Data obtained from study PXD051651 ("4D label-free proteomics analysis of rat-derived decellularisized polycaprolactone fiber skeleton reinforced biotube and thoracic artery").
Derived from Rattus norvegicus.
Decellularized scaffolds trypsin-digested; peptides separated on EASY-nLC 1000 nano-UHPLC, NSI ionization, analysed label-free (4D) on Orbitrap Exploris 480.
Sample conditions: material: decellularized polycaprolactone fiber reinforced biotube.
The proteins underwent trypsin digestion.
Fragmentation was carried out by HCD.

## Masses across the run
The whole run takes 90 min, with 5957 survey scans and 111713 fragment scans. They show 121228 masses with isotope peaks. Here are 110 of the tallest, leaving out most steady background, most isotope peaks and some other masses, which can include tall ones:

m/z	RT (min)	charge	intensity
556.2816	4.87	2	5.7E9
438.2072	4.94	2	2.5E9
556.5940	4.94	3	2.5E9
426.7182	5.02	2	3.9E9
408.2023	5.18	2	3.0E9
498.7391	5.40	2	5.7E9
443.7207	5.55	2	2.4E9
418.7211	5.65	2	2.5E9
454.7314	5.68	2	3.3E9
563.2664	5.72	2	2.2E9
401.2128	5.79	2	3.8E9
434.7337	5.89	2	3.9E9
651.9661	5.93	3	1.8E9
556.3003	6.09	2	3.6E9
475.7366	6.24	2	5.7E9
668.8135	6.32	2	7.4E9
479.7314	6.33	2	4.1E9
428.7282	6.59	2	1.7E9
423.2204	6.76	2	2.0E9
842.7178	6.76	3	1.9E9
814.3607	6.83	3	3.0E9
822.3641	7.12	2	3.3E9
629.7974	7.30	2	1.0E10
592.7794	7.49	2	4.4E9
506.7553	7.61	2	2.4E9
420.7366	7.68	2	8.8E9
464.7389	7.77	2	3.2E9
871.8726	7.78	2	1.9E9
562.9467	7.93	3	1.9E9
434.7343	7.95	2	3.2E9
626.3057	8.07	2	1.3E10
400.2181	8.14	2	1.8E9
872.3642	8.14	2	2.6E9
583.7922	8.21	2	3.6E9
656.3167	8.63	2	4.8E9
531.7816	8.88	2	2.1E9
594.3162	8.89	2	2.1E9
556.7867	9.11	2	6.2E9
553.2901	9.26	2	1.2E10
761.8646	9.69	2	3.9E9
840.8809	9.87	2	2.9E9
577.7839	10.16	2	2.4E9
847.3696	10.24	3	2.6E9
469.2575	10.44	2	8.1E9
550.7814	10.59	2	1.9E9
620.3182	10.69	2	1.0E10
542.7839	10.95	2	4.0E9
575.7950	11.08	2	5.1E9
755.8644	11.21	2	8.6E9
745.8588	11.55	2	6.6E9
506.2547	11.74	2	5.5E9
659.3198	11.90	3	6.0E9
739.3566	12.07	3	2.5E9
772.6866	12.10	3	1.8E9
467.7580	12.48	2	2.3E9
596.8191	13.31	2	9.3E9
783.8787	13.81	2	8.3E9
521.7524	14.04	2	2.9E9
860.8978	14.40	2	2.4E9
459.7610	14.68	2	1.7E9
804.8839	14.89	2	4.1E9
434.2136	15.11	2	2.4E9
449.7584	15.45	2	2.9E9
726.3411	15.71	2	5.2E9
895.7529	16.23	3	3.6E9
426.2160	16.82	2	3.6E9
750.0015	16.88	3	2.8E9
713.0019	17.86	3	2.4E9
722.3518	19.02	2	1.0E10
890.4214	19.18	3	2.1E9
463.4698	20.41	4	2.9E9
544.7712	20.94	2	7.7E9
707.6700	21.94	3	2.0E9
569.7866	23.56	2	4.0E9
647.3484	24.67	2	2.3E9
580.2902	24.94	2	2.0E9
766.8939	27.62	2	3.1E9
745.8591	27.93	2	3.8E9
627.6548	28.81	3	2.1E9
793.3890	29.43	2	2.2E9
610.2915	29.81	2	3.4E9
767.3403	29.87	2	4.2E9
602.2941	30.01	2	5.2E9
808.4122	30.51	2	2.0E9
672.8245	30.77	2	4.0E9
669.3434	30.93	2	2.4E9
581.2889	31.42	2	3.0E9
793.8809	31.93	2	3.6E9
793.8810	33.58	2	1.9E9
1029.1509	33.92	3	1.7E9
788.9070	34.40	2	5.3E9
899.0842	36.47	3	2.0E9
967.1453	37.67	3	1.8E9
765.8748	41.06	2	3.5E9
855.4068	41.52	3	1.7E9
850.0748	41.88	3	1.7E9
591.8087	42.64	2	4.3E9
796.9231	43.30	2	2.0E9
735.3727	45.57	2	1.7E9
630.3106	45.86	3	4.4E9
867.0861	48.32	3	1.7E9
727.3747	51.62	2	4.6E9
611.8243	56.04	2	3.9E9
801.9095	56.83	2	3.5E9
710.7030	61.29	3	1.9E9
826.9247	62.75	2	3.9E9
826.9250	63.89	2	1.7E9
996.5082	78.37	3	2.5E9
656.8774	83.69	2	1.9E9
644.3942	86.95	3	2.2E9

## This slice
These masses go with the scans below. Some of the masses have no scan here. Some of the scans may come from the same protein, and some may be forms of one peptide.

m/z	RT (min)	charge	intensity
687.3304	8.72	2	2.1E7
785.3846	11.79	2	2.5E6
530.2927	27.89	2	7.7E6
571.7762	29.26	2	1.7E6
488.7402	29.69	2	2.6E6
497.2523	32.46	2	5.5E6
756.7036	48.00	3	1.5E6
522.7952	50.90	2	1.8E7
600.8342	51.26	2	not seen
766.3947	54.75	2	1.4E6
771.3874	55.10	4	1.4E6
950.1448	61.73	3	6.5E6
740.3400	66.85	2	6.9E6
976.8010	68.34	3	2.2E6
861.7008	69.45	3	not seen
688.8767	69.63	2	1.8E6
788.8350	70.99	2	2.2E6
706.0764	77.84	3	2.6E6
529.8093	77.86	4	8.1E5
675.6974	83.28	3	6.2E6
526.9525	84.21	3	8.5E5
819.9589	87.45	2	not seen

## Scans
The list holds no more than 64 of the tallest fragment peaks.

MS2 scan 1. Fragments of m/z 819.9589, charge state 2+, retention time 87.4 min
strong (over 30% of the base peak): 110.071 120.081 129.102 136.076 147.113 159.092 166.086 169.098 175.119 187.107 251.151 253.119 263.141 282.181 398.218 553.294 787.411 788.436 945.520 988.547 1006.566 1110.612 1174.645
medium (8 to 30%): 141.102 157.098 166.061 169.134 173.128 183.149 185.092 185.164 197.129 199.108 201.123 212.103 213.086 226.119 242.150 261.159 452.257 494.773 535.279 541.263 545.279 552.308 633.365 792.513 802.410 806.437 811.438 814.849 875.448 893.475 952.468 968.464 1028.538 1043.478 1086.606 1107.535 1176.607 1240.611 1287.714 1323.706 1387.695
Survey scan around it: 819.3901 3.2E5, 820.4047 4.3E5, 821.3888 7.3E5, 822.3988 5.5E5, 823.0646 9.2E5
Interpreted peaks: Imm-F = 120.081 | a2 = 157.098 | y1 = 166.086 | b2 = 185.092 | y2 = 253.119 | int. LPA = 282.181 | b5 = 452.257 | b6-H2O = 535.279 | b6 = 553.294 | y6 = 633.365 | b9-H2O = 788.436 | b9 = 806.437 | p-NH3++ = 811.438 | b10-H2O = 875.448 | b10 = 893.475 | b11-H2O = 988.547 | b11 = 1006.566 | y11 = 1086.606 | b13 = 1174.645 | b14 = 1287.714
Interpretation: SPPVATPGVSLPALVSF
Confidence: 0.99

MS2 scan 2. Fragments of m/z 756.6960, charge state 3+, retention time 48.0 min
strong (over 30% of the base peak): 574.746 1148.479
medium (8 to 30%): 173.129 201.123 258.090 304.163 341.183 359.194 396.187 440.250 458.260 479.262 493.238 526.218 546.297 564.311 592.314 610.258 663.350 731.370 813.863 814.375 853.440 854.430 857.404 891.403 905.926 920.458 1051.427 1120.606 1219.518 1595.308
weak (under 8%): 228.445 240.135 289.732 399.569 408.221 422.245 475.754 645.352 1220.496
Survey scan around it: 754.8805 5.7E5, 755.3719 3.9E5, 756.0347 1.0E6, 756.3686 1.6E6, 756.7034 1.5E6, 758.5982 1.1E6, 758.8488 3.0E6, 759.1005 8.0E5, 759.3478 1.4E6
Interpreted peaks: a2 = 173.129 | b2 = 201.123 | b3-H2O = 240.135 | int. PC[Carbamidomethyl] = 258.090 | y2 = 304.163 | b4-H2O = 341.183 | b4 = 359.194 | int. PSPGG = 396.187 | int. PGGPV = 408.221 | b5-H2O = 440.250 | b5 = 458.260 | int. PGGPVA = 479.262 | int. PSPGGP = 493.238 | y8++ = 526.218 | y4 = 546.297 | y9++ = 574.746 | y10++ = 610.258 | y6 = 731.370 | y15++ = 813.863 | b10 = 853.440 | y16++ = 857.404 | y7 = 891.403 | y17++ = 905.926 | y8 = 1051.427 | b13 = 1120.606 | y9 = 1148.479 | y10 = 1219.518
Interpretation: TVGTVPSPGGPVAPC[Carbamidomethyl]C[Carbamidomethyl]GQLEER
Confidence: 0.99

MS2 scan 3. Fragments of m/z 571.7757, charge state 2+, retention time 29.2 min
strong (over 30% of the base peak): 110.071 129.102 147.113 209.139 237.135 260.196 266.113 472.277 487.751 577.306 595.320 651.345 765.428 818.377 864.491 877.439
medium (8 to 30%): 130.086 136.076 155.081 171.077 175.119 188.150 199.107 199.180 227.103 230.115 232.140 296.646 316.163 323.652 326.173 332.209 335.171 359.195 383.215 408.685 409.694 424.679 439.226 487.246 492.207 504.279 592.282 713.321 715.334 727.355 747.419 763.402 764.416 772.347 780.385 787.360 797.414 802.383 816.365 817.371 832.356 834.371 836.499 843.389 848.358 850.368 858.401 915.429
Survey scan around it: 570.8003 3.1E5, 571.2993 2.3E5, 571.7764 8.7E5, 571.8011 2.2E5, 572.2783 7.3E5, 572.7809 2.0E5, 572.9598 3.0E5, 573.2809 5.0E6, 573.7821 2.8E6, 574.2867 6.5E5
Interpreted peaks: y1-H2O = 129.102 | y1-NH3 = 130.086 | y1 = 147.113 | b3 = 266.113 | y5++ = 326.173 | y3-NH3 = 359.195 | y7++ = 439.226 | y4-NH3 = 487.246 | y8++ = 487.751 | b5 = 492.207 | y4 = 504.279 | y5 = 651.345 | y6 = 780.385 | y7 = 877.439
Interpretation: [Gln->pyro-Glu]-QGPPEFQQTK
Confidence: 0.99

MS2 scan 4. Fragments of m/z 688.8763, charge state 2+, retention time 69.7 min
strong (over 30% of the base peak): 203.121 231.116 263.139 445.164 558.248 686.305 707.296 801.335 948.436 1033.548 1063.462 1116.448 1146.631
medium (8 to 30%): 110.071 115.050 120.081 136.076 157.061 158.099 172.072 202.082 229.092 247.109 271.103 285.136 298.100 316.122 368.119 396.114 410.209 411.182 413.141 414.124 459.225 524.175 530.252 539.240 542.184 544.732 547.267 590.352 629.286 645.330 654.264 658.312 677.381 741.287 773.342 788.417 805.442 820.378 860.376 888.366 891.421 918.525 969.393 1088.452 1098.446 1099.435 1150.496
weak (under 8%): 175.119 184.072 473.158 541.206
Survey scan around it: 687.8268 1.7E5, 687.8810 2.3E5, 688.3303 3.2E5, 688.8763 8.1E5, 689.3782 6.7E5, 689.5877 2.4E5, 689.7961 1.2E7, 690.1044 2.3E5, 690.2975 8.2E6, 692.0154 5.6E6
Interpreted peaks: a2 = 203.121 | b2 = 231.116 | b4 = 459.225 | y6 = 590.352 | y7 = 677.381 | y8-NH3 = 788.417 | y8 = 805.442 | y9 = 918.525 | y10 = 1033.548 | y11 = 1146.631
Interpretation: MVLDLQSSVSGLK
Confidence: 0.99

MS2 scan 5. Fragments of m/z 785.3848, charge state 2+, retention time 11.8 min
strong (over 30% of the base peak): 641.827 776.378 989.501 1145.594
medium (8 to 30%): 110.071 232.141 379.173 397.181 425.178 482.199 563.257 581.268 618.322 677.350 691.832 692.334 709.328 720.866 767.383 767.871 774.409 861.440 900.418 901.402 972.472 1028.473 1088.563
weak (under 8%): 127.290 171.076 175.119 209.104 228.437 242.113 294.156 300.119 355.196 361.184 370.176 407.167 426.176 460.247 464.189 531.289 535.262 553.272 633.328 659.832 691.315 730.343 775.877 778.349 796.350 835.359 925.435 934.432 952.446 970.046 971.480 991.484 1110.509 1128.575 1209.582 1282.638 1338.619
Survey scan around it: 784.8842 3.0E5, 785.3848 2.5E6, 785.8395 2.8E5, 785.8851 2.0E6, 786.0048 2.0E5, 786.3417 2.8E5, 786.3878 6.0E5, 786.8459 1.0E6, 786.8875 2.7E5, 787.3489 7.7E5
Interpreted peaks: Imm-H = 110.071 | y1 = 175.119 | int. AH = 209.104 | y2 = 232.141 | int. HGV = 294.156 | y3 = 361.184 | a4 = 397.181 | b4-H2O = 407.167 | b4 = 425.178 | y4 = 460.247 | b5-H2O = 464.189 | b5 = 482.199 | y5 = 531.289 | a6 = 553.272 | b6-H2O = 563.257 | b6 = 581.268 | y6 = 618.322 | y13++ = 641.827 | y14++ = 677.350 | b7-H2O = 691.315 | b7 = 709.328 | y15++ = 720.866 | y8 = 774.409 | p-H2O++ = 776.378 | b8-H2O = 778.349 | b8 = 796.350 | b9-H2O = 835.359 | y9 = 861.440 | b10-H2O = 934.432 | b10 = 952.446 | y10-H2O = 971.480 | y10-NH3 = 972.472 | y10 = 989.501 | y11 = 1088.563 | b12 = 1110.509 | y12-NH3 = 1128.575 | y12 = 1145.594 | b13 = 1209.582 | y13 = 1282.638 | b14 = 1338.619
Interpretation: ESAHGVQSGVSAVEGR
Confidence: 0.99

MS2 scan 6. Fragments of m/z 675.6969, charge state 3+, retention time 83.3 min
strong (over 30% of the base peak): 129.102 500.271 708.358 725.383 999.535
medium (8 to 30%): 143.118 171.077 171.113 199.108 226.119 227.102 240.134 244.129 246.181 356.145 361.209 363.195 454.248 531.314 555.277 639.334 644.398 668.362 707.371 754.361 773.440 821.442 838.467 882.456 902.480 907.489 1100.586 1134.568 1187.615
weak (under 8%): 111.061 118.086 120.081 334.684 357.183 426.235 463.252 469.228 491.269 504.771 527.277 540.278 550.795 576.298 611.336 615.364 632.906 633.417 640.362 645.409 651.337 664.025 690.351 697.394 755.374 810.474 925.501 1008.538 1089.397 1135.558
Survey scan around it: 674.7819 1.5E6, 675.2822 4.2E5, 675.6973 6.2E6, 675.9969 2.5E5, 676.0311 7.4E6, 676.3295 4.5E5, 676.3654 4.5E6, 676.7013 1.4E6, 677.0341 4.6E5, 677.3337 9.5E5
Interpreted peaks: y1 = 118.086 | a2 = 171.113 | b2 = 199.108 | int. PE = 227.102 | int. DK = 244.129 | y2 = 246.181 | int. PEE = 356.145 | y3 = 361.209 | b4 = 426.235 | int. PEEL = 469.228 | y9-H2O++ = 491.269 | y9++ = 500.271 | y5 = 531.314 | y10++ = 550.795 | b5 = 555.277 | int. PEELGL = 639.334 | a6 = 640.362 | y6 = 644.398 | b6-NH3 = 651.337 | b6 = 668.362 | b7-H2O = 707.371 | b7-NH3 = 708.358 | b7 = 725.383 | y7 = 773.440 | a8 = 810.474 | b8-NH3 = 821.442 | b8 = 838.467 | y8 = 902.480 | b9-H2O = 907.489 | b9 = 925.501 | y9 = 999.535 | b10-H2O = 1008.538 | y10 = 1100.586 | y11 = 1187.615
Interpretation: PTLNELGISTPEELGLDKV
Confidence: 0.99

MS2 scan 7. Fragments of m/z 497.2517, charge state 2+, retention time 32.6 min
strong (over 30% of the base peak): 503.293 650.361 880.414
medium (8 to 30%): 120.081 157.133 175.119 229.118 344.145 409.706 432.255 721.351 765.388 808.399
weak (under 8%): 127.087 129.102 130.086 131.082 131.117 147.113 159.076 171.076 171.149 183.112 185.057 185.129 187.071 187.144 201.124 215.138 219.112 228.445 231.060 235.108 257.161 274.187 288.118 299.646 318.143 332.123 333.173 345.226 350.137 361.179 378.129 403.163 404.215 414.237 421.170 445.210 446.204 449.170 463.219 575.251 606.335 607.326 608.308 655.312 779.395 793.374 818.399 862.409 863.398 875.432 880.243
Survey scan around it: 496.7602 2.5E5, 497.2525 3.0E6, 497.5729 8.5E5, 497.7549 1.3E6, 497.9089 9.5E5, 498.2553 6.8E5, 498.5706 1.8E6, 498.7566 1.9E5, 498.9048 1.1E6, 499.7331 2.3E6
Interpreted peaks: Imm-F = 120.081 | int. AS-CO = 131.082 | int. AS = 159.076 | y1 = 175.119 | a2 = 201.124 | int. FA = 219.112 | b2 = 229.118 | int. N[Deamidated]D = 231.060 | y2-NH3 = 257.161 | y2 = 274.187 | b3 = 344.145 | y3 = 345.226 | int. N[Deamidated]DF = 378.129 | int. DFAS = 421.170 | y4 = 432.255 | int. N[Deamidated]DFA = 449.170 | y5 = 503.293 | y6 = 650.361 | y7 = 765.388 | y8-H2O = 862.409 | y8 = 880.414
Interpretation: LN[Deamidated]DFASAVR
Confidence: 0.99

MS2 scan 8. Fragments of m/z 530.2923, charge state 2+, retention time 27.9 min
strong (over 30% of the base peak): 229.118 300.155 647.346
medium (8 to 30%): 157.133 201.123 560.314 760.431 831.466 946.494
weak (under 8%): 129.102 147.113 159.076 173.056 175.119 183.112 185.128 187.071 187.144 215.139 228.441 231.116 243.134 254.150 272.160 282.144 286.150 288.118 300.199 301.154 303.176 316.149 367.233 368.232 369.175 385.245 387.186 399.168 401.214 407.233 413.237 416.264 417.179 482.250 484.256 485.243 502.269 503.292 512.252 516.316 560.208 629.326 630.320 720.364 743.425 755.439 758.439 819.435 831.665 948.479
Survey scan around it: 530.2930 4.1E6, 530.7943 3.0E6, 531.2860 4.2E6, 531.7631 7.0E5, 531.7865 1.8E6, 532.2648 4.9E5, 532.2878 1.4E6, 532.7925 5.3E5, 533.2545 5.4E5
Interpreted peaks: int. AI-CO = 157.133 | int. DA-CO = 159.076 | y1 = 175.119 | int. AI = 185.128 | int. DA = 187.071 | a2 = 201.123 | b2 = 229.118 | a3 = 272.160 | b3-H2O = 282.144 | y2-NH3 = 286.150 | b3 = 300.155 | y2 = 303.176 | a4 = 385.245 | int. DAIS = 387.186 | y8-H2O++ = 407.233 | b4 = 413.237 | y3 = 416.264 | y4 = 503.292 | y5 = 560.314 | y6-NH3 = 630.320 | y6 = 647.346 | y7 = 760.431 | y8 = 831.466 | y9 = 946.494
Interpretation: LDAISGSLQR
Confidence: 0.99

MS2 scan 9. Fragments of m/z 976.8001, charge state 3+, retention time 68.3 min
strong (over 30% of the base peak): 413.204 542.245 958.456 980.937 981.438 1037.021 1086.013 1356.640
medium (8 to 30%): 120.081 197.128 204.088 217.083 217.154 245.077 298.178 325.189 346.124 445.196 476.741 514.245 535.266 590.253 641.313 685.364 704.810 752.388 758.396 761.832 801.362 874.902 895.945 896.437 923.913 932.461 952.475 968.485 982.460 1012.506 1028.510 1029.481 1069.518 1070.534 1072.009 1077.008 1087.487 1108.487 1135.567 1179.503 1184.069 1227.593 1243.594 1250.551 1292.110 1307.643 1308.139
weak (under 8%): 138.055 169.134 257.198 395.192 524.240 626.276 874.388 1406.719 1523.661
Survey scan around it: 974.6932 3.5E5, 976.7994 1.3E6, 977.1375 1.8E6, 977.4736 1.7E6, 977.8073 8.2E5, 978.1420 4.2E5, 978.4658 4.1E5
Interpreted peaks: y2 = 217.154 | b2 = 257.198 | int. PVT = 298.178 | int. PQV = 325.189 | int. TDE = 346.124 | int. PVTD = 413.204 | int. VTDE = 445.196 | b10++ = 590.253 | b13++ = 704.810 | b7-H3PO4 = 752.388 | y7 = 758.396 | b15++ = 761.832 | b16-H2O++ = 801.362 | b17++ = 874.388 | b18++ = 923.913 | b19++ = 980.937 | b19++ 13C = 981.438 | b20++ = 1029.481 | b21-H3PO4++ = 1037.021 | b21-H2O++ = 1077.008 | b21++ = 1086.013 | b10 = 1179.503 | b23++ = 1184.069 | b11 = 1250.551 | b25++ = 1292.110 | b26-H3PO4++ = 1307.643 | b26-H3PO4++ 13C = 1308.139 | b26++ = 1356.640
Interpretation: KKPS[Phospho]EAEEEAASAGGPQVNPIPVTDEVV
Confidence: 0.85

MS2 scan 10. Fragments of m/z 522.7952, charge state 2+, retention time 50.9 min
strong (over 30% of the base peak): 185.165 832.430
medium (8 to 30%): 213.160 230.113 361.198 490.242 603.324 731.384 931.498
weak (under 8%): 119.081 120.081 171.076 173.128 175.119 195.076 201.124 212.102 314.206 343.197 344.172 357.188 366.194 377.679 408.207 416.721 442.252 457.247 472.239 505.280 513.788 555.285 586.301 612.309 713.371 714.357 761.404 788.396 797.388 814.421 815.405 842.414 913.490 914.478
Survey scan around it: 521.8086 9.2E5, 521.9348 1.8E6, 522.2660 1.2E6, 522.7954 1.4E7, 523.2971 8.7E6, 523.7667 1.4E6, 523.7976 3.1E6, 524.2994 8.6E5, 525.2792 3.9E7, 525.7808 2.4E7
Interpreted peaks: int. VT-CO = 173.128 | y1 = 175.119 | a2 = 185.165 | int. VT = 201.124 | int. TQ-H2O = 212.102 | b2 = 213.160 | int. TQ = 230.113 | b3 = 314.206 | int. TQL = 343.197 | y2-NH3 = 344.172 | y5-H2O++ = 357.188 | y2 = 361.198 | y5++ = 366.194 | y6-NH3++ = 408.207 | y6++ = 416.721 | y7-H2O++ = 457.247 | int. TQLE = 472.239 | y3 = 490.242 | p-H2O++ = 513.788 | y4-NH3 = 586.301 | y4 = 603.324 | y5-H2O = 713.371 | y5-NH3 = 714.357 | y5 = 731.384 | y6-H2O = 814.421 | y6-NH3 = 815.405 | y6 = 832.430 | y7-H2O = 913.490 | y7-NH3 = 914.478 | y7 = 931.498
Interpretation: IVTQLEWR
Confidence: 0.99

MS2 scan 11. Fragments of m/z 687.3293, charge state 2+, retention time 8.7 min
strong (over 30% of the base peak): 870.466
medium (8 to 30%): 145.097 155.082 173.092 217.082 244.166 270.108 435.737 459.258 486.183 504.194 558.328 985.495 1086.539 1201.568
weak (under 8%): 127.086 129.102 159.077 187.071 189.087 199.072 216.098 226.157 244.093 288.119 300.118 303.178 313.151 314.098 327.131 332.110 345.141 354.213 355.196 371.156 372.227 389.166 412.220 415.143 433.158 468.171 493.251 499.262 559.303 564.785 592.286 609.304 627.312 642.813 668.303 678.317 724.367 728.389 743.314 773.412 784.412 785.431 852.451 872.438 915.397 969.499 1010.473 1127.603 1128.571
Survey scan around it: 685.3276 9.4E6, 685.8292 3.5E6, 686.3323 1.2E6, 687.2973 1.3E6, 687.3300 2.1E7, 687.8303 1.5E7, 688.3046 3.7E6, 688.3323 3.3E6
Interpreted peaks: y1-H2O = 129.102 | a2 = 145.097 | b2-H2O = 155.082 | b2 = 173.092 | int. TD-CO = 189.087 | int. TD-H2O = 199.072 | int. SQ = 216.098 | int. TD = 217.082 | y2-H2O = 226.157 | y2 = 244.166 | b3-H2O = 270.108 | b3 = 288.119 | int. DPS = 300.118 | int. PSQ = 313.151 | int. DTD-H2O = 314.098 | int. DTD = 332.110 | y3-H2O = 354.213 | y3-NH3 = 355.196 | b4-H2O = 371.156 | y3 = 372.227 | b4 = 389.166 | int. PSQV = 412.220 | int. TDTD = 433.158 | y8++ = 435.737 | y4 = 459.258 | b5-H2O = 486.183 | y9++ = 493.251 | b5 = 504.194 | y5 = 558.328 | y11-H2O++ = 592.286 | int. PSQVSQ = 627.312 | y12-H2O++ = 642.813 | y7 = 773.412 | y8-H2O = 852.451 | y8 = 870.466 | b9 = 915.397 | y9 = 985.495 | y10 = 1086.539 | y11 = 1201.568
Interpretation: ATDTDPSQVSQPK
Confidence: 0.99

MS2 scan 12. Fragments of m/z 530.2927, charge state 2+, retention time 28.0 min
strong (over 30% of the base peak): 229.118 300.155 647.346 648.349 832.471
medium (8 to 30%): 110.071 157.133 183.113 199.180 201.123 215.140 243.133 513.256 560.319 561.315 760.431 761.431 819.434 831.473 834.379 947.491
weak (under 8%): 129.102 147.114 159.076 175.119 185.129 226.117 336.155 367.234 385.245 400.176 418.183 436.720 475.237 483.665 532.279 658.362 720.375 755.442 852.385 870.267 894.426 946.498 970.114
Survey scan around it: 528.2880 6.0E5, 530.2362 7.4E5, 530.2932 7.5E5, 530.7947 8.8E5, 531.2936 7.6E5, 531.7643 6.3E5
Same precursor as scan 8 and at about the same time. Recurring here: scan 8's b2, b3, y1, y5, y6, y7, y8 and y9.
Interpreted peaks: y1 = 175.119 | a2 = 201.123 | b2 = 229.118 | b3 = 300.155 | y5 = 560.319 | y6 = 647.346 | y7 = 760.431 | y8 = 831.473 | y9 = 946.498
Interpretation: LDAISGSLQR
Confidence: 0.99

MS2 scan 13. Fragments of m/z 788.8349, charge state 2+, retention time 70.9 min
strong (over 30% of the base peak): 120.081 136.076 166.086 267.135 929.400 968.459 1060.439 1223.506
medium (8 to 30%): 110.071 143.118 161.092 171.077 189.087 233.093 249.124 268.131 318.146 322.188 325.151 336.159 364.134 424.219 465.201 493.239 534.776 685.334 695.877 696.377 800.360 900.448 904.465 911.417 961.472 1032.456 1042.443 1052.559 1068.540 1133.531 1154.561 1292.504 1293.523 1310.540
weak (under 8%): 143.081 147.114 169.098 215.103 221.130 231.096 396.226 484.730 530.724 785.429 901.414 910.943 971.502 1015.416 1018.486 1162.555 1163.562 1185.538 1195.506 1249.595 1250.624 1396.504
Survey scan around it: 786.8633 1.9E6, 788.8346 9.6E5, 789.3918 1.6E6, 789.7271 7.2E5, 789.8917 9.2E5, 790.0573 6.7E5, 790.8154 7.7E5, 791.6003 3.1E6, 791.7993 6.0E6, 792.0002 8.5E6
Interpreted peaks: Imm-H = 110.071 | Imm-F = 120.081 | Imm-Y = 136.076 | int. ST-CO = 161.092 | y1 = 166.086 | int. ST-H2O = 171.077 | int. ST = 189.087 | y2-H2O = 249.124 | y2 = 267.135 | b3 = 322.188 | y3-H2O = 336.159 | b8++ = 465.201 | b9++ = 530.724 | b6 = 685.334 | b7 = 800.360 | b8 = 929.400 | b9-H2O = 1042.443 | b9 = 1060.439 | a10 = 1195.506 | b10 = 1223.506 | b11 = 1310.540
Interpretation: LAHTDFDEMYSTF
Confidence: 0.99

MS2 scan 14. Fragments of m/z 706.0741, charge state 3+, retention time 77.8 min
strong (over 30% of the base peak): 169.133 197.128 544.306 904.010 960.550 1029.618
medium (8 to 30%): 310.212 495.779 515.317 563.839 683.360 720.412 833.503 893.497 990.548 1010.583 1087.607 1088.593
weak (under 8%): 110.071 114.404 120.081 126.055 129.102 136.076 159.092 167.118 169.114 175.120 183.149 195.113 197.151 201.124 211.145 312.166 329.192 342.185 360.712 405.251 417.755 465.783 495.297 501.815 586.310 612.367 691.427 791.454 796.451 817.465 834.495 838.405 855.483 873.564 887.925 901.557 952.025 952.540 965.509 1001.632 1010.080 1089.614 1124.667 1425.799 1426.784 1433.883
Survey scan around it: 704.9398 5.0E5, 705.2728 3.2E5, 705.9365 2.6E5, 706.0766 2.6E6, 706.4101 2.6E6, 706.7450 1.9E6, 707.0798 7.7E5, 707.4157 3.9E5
Interpreted peaks: Imm-W = 159.092 | int. PP-CO = 167.118 | a2 = 169.133 | y1 = 175.120 | int. LP-CO = 183.149 | int. PP = 195.113 | b2 = 197.128 | int. LP = 211.145 | b3 = 310.212 | y3-NH3 = 312.166 | y3 = 329.192 | y6++ = 342.185 | int. PPPL = 405.251 | y9++ = 495.779 | b9++ = 515.317 | y10++ = 544.306 | b10++ = 563.839 | y5 = 586.310 | b11++ = 612.367 | y6 = 683.360 | b6 = 691.427 | int. PQRPLQ = 720.412 | y14++ = 791.454 | y7 = 796.451 | y15++ = 855.483 | a8 = 873.564 | y8 = 893.497 | b8 = 901.557 | y16++ = 904.010 | y17++ = 960.550 | y9 = 990.548 | a9 = 1001.632 | y18++ = 1010.080 | y18++ 13C = 1010.583 | b9 = 1029.618 | y10 = 1087.607 | y13 = 1425.799
Interpretation: PVLPQRPLQPPPLPAWPGR
Confidence: 0.99

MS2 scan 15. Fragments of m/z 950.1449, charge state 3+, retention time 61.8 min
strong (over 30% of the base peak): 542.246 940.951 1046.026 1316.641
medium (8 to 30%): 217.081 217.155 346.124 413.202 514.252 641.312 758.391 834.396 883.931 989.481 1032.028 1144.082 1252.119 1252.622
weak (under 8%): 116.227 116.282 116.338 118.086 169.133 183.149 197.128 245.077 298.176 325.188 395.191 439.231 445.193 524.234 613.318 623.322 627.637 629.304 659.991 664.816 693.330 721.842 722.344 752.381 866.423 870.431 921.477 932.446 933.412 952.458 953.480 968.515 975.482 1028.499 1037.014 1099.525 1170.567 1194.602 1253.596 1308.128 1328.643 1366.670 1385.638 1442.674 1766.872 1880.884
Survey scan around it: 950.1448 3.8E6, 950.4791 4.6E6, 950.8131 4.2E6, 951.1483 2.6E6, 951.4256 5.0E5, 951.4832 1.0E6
Against scan 9, this peptide measures about 79.97 Da lighter. Shared peaks include scan 9's y2 and y7. Shifted by that mass, divided by the ion's charge: that scan's b10 to 1099.525, b11 to 1170.567, b13++ to 664.816, b15++ to 721.842, b17++ to 834.396.
Interpreted peaks: y1 = 118.086 | int. PV-CO = 169.133 | int. PV = 197.128 | int. SE = 217.081 | y2 = 217.155 | int. DE = 245.077 | int. PVT = 298.176 | int. PQV = 325.188 | int. TDE = 346.124 | int. PVTD = 413.202 | int. PQVN = 439.231 | int. VTDE = 445.193 | int. PVTDE = 542.246 | b12++ = 629.304 | int. PVTDEV = 641.312 | b13++ = 664.816 | b14++ = 693.330 | b15++ = 721.842 | b15++ 13C = 722.344 | y7 = 758.391 | b17++ = 834.396 | b18++ = 883.931 | b19-NH3++ = 932.446 | b19++ = 940.951 | b20++ = 989.481 | b9 = 1028.499 | b21-H2O++ = 1037.014 | b21++ = 1046.026 | b10 = 1099.525 | b23++ = 1144.082 | b11 = 1170.567 | b24++ = 1194.602 | b25++ = 1252.119 | b25++ 13C = 1252.622 | b26-NH3++ = 1308.128 | b26++ = 1316.641 | b13 = 1328.643 | b14 = 1385.638 | b15 = 1442.674 | b18 = 1766.872 | b19 = 1880.884
Interpretation: KKPSEAEEEAASAGGPQVNPIPVTDEVV
Confidence: 0.99

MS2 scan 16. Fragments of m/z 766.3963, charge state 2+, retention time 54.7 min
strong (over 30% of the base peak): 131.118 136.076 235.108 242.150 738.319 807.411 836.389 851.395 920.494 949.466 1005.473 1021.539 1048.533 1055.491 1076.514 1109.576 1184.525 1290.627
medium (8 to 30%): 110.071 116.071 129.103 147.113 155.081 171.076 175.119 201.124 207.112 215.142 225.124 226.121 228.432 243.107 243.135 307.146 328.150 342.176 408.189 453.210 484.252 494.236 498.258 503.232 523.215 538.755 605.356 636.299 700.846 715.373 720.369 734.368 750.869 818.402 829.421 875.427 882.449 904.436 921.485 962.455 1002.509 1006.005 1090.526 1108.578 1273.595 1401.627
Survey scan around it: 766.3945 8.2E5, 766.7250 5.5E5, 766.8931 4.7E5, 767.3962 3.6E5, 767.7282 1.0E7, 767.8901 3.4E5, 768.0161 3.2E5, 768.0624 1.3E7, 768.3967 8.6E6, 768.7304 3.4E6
Interpreted peaks: y1-H2O = 129.103 | y1 = 147.113 | b2-NH3 = 225.124 | b2 = 242.150 | y2 = 307.146 | int. NQV = 342.176 | y3 = 408.189 | b4 = 484.252 | y4 = 523.215 | y5 = 636.299 | y12-H2O++ = 700.846 | y7 = 836.389 | y8 = 949.466 | y9 = 1048.533 | y11-NH3 = 1273.595 | y11 = 1290.627
Interpretation: LQNQVLAELDTC[Carbamidomethyl]K
Confidence: 0.99

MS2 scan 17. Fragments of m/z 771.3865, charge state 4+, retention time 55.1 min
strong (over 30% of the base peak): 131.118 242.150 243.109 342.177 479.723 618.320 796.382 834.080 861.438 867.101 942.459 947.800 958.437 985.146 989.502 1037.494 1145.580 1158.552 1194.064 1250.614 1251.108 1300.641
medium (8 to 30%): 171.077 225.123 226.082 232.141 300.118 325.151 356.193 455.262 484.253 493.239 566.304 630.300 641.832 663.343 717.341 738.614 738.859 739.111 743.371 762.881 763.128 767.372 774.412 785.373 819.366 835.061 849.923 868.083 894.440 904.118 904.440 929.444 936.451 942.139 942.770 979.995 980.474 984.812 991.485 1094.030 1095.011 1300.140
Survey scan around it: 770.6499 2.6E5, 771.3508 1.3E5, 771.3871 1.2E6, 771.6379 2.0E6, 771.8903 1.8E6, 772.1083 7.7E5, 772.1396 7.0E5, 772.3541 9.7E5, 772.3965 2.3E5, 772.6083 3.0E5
Compared with scan 5, the neutral mass is about 1512.76 Da heavier. Recurring here: that scan's y2, y6, y8, y9, y10, y12 and y13++.
Interpreted peaks: b2-NH3 = 225.123 | y2 = 232.141 | b2 = 242.150 | int. QN = 243.109 | int. NQV = 342.177 | b3 = 356.193 | int. NQVL = 455.262 | b4 = 484.253 | y6 = 618.320 | y13++ = 641.832 | y8 = 774.412 | y23+++ = 796.382 | y24+++ = 834.080 | y9 = 861.438 | y25+++ = 867.101 | y18++ = 929.444 | y27+++ = 947.800 | y10 = 989.502 | y20++ = 1037.494 | y21++ = 1094.030 | y12 = 1145.580 | y22++ = 1158.552 | y23++ = 1194.064 | y24++ = 1250.614 | y24++ 13C = 1251.108 | y25++ = 1300.140 | y25++ 13C = 1300.641
Interpretation: LQNQVLAELDTC[Carbamidomethyl]KESAHGVQSGVSAVEGR
Confidence: 0.99

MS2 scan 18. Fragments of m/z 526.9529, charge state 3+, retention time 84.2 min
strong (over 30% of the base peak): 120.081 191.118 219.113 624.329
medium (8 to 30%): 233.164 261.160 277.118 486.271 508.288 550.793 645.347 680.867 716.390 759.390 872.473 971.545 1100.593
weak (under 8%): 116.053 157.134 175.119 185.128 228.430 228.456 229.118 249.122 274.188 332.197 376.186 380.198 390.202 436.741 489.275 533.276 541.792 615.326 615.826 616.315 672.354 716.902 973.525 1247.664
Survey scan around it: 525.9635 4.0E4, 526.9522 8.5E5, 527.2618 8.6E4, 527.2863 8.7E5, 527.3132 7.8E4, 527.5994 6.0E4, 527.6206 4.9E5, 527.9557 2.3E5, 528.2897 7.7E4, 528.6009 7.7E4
Interpreted peaks: Imm-F = 120.081 | int. AL-CO = 157.134 | y1 = 175.119 | int. AL = 185.128 | a2 = 191.118 | b2 = 219.113 | int. EV = 229.118 | int. LF-CO = 233.164 | int. FE-CO = 249.122 | int. LF = 261.160 | y2 = 274.188 | int. FE = 277.118 | b3 = 332.197 | int. FEV = 376.186 | y6++ = 380.198 | int. LFE = 390.202 | y7++ = 436.741 | y8++ = 486.271 | y4 = 508.288 | y9-H2O++ = 541.792 | y9++ = 550.793 | y10-H2O++ = 615.326 | y10-H2O++ 13C = 615.826 | y10++ = 624.329 | y5 = 645.347 | y11-NH3++ = 672.354 | y11++ = 680.867 | y12++ = 716.390 | y6 = 759.390 | y7 = 872.473 | y8 = 971.545 | y9 = 1100.593 | y10 = 1247.664
Interpretation: FALFEVINHSFVR
Confidence: 0.99

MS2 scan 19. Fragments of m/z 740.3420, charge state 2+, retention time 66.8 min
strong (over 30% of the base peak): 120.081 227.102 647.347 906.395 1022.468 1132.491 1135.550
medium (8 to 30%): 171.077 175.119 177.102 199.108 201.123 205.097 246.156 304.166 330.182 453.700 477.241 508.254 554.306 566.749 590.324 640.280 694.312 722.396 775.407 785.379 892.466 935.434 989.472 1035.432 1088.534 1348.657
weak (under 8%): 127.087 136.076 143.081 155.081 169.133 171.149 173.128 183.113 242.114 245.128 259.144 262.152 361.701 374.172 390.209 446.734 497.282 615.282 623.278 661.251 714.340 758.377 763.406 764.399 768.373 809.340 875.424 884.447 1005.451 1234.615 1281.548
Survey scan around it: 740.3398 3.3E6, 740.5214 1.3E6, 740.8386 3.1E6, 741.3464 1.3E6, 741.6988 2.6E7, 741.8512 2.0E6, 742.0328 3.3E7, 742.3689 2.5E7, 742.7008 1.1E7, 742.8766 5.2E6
Interpreted peaks: Imm-F = 120.081 | a2 = 173.128 | y1 = 175.119 | b2-H2O = 183.113 | int. PE-CO = 199.108 | b2 = 201.123 | int. PE = 227.102 | int. FP = 245.128 | y2 = 246.156 | b3-H2O = 330.182 | int. FPE = 374.172 | y8++ = 453.700 | y4 = 508.254 | y10++ = 566.749 | y5 = 623.278 | y11++ = 640.280 | y6 = 694.312 | y7 = 809.340 | y8 = 906.395 | y9 = 1035.432 | y10 = 1132.491
Interpretation: LSFPEPDADFDAR
Confidence: 0.99

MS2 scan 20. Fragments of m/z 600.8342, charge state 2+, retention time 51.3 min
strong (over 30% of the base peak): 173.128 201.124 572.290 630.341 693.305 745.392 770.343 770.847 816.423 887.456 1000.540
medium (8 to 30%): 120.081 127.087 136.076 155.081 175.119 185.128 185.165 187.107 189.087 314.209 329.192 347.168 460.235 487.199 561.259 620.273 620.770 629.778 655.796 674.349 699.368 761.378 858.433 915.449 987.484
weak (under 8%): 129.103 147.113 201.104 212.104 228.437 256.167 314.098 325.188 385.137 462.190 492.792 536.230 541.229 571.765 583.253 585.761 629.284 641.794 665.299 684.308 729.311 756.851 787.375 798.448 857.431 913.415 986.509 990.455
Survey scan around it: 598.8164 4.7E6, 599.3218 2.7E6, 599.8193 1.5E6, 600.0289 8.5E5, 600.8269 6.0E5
Interpreted peaks: a2 = 173.128 | y1 = 175.119 | b2 = 201.124 | int. LAA = 256.167 | b3 = 314.209 | y3 = 347.168 | y4 = 462.190 | y5 = 561.259 | y6 = 674.349 | y7 = 745.392 | y8 = 816.423 | y9 = 887.456 | y10 = 1000.540
Interpretation: TVLAAAIVDGDR
Confidence: 0.99

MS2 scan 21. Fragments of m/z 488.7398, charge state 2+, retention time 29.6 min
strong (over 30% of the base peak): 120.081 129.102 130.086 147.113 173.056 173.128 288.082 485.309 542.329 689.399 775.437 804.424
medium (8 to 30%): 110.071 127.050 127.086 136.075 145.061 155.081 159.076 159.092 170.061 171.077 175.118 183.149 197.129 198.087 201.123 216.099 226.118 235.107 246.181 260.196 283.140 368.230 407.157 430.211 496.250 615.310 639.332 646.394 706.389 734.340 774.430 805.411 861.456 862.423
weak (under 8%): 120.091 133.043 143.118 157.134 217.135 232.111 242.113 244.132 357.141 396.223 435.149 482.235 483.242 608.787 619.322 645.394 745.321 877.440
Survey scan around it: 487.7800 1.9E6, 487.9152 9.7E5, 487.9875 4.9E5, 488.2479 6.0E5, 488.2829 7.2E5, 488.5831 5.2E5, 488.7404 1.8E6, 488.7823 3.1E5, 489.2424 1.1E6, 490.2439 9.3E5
Interpreted peaks: Imm-F = 120.081 | int. GP-CO = 127.086 | y1-H2O = 129.102 | y1-NH3 = 130.086 | a2 = 145.061 | y1 = 147.113 | int. GP = 155.081 | b2 = 173.056 | int. PQ = 226.118 | y2 = 260.196 | int. GPQ = 283.140 | b3 = 288.082 | int. GPQI = 396.223 | a4 = 407.157 | int. FGPQ = 430.211 | b4 = 435.149 | y4 = 485.309 | y5 = 542.329 | y6 = 689.399 | y7 = 804.424
Interpretation: N[Deamidated]GDFGPQIK
Confidence: 0.95

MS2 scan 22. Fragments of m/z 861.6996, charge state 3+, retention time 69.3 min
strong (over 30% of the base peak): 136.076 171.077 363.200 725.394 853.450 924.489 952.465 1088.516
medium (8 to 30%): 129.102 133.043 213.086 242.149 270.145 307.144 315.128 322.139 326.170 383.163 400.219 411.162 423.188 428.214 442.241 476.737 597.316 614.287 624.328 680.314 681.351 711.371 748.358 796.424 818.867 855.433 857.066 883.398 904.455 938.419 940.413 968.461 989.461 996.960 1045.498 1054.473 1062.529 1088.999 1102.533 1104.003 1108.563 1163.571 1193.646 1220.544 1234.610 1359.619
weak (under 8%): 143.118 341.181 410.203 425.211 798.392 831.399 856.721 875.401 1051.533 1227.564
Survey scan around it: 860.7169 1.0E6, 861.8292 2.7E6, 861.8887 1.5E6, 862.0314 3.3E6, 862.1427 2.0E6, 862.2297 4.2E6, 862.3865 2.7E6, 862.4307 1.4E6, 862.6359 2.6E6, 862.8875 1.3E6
Interpreted peaks: nothing assigned
Interpretation: none found
Seems to contain ions of: TGYTPDITGTAC[Carbamidomethyl]VDLNEC[Carbamidomethyl]NQAPKPC[Carbamidomethyl]NFIC[Carbamidomethyl]K, 4+, precursor 861.89. Ions: y2 = 307.144 | b3 = 322.139 | b4 = 423.188 | y7 = 938.419 | y9 = 1163.571 | y10 = 1234.610

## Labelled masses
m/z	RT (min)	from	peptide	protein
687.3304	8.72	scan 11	ATDTDPSQVSQPK	Emilin2
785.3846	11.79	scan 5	ESAHGVQSGVSAVEGR	Emilin2
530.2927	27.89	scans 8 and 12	LDAISGSLQR	Emilin2
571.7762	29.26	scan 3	[Gln->pyro-Glu]-QGPPEFQQTK	Emilin2
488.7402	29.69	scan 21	N[Deamidated]GDFGPQIK	Emilin2
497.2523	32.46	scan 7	LN[Deamidated]DFASAVR	Cox5a
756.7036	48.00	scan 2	TVGTVPSPGGPVAPC[Carbamidomethyl]C[Carbamidomethyl]GQLEER	Emilin2
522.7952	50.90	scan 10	IVTQLEWR	Emilin2
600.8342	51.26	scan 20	TVLAAAIVDGDR	Cdc42bpb
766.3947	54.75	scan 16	LQNQVLAELDTC[Carbamidomethyl]K	Emilin2
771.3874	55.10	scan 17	LQNQVLAELDTC[Carbamidomethyl]KESAHGVQSGVSAVEGR	Emilin2
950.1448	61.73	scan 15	KKPSEAEEEAASAGGPQVNPIPVTDEVV	Cyba
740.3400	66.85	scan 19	LSFPEPDADFDAR	Emilin2
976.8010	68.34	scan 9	KKPS[Phospho]EAEEEAASAGGPQVNPIPVTDEVV	Cyba
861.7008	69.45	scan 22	not assigned	-
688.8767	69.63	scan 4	MVLDLQSSVSGLK	Emilin2
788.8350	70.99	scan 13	LAHTDFDEMYSTF	Emilin2
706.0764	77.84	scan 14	PVLPQRPLQPPPLPAWPGR	Emilin2
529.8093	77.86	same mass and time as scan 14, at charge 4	PVLPQRPLQPPPLPAWPGR	Emilin2
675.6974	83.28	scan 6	PTLNELGISTPEELGLDKV	Cox5a
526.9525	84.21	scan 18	FALFEVINHSFVR	Snx27
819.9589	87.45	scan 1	SPPVATPGVSLPALVSF	Emilin2

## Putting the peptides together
- Scans 1, 2, 3, 4, 5, 8, 10, 11, 12, 13, 14, 16, 17, 19 and 21: 14 peptides of EMILIN-2 (Emilin2, F1LXD8). These scans cover residues 104-111, 146-158, 177-186, 200-212, 407-415, 442-454, 652-673, 677-705, 716-725, 836-854, 914-930 and 1051-1063 of its 1075 residues.
- Scans 6 and 7: 2 peptides of Cytochrome c oxidase subunit 5A, mitochondrial (Cox5a, P11240). These scans cover residues 95-103 and 128-146 of its 146 residues.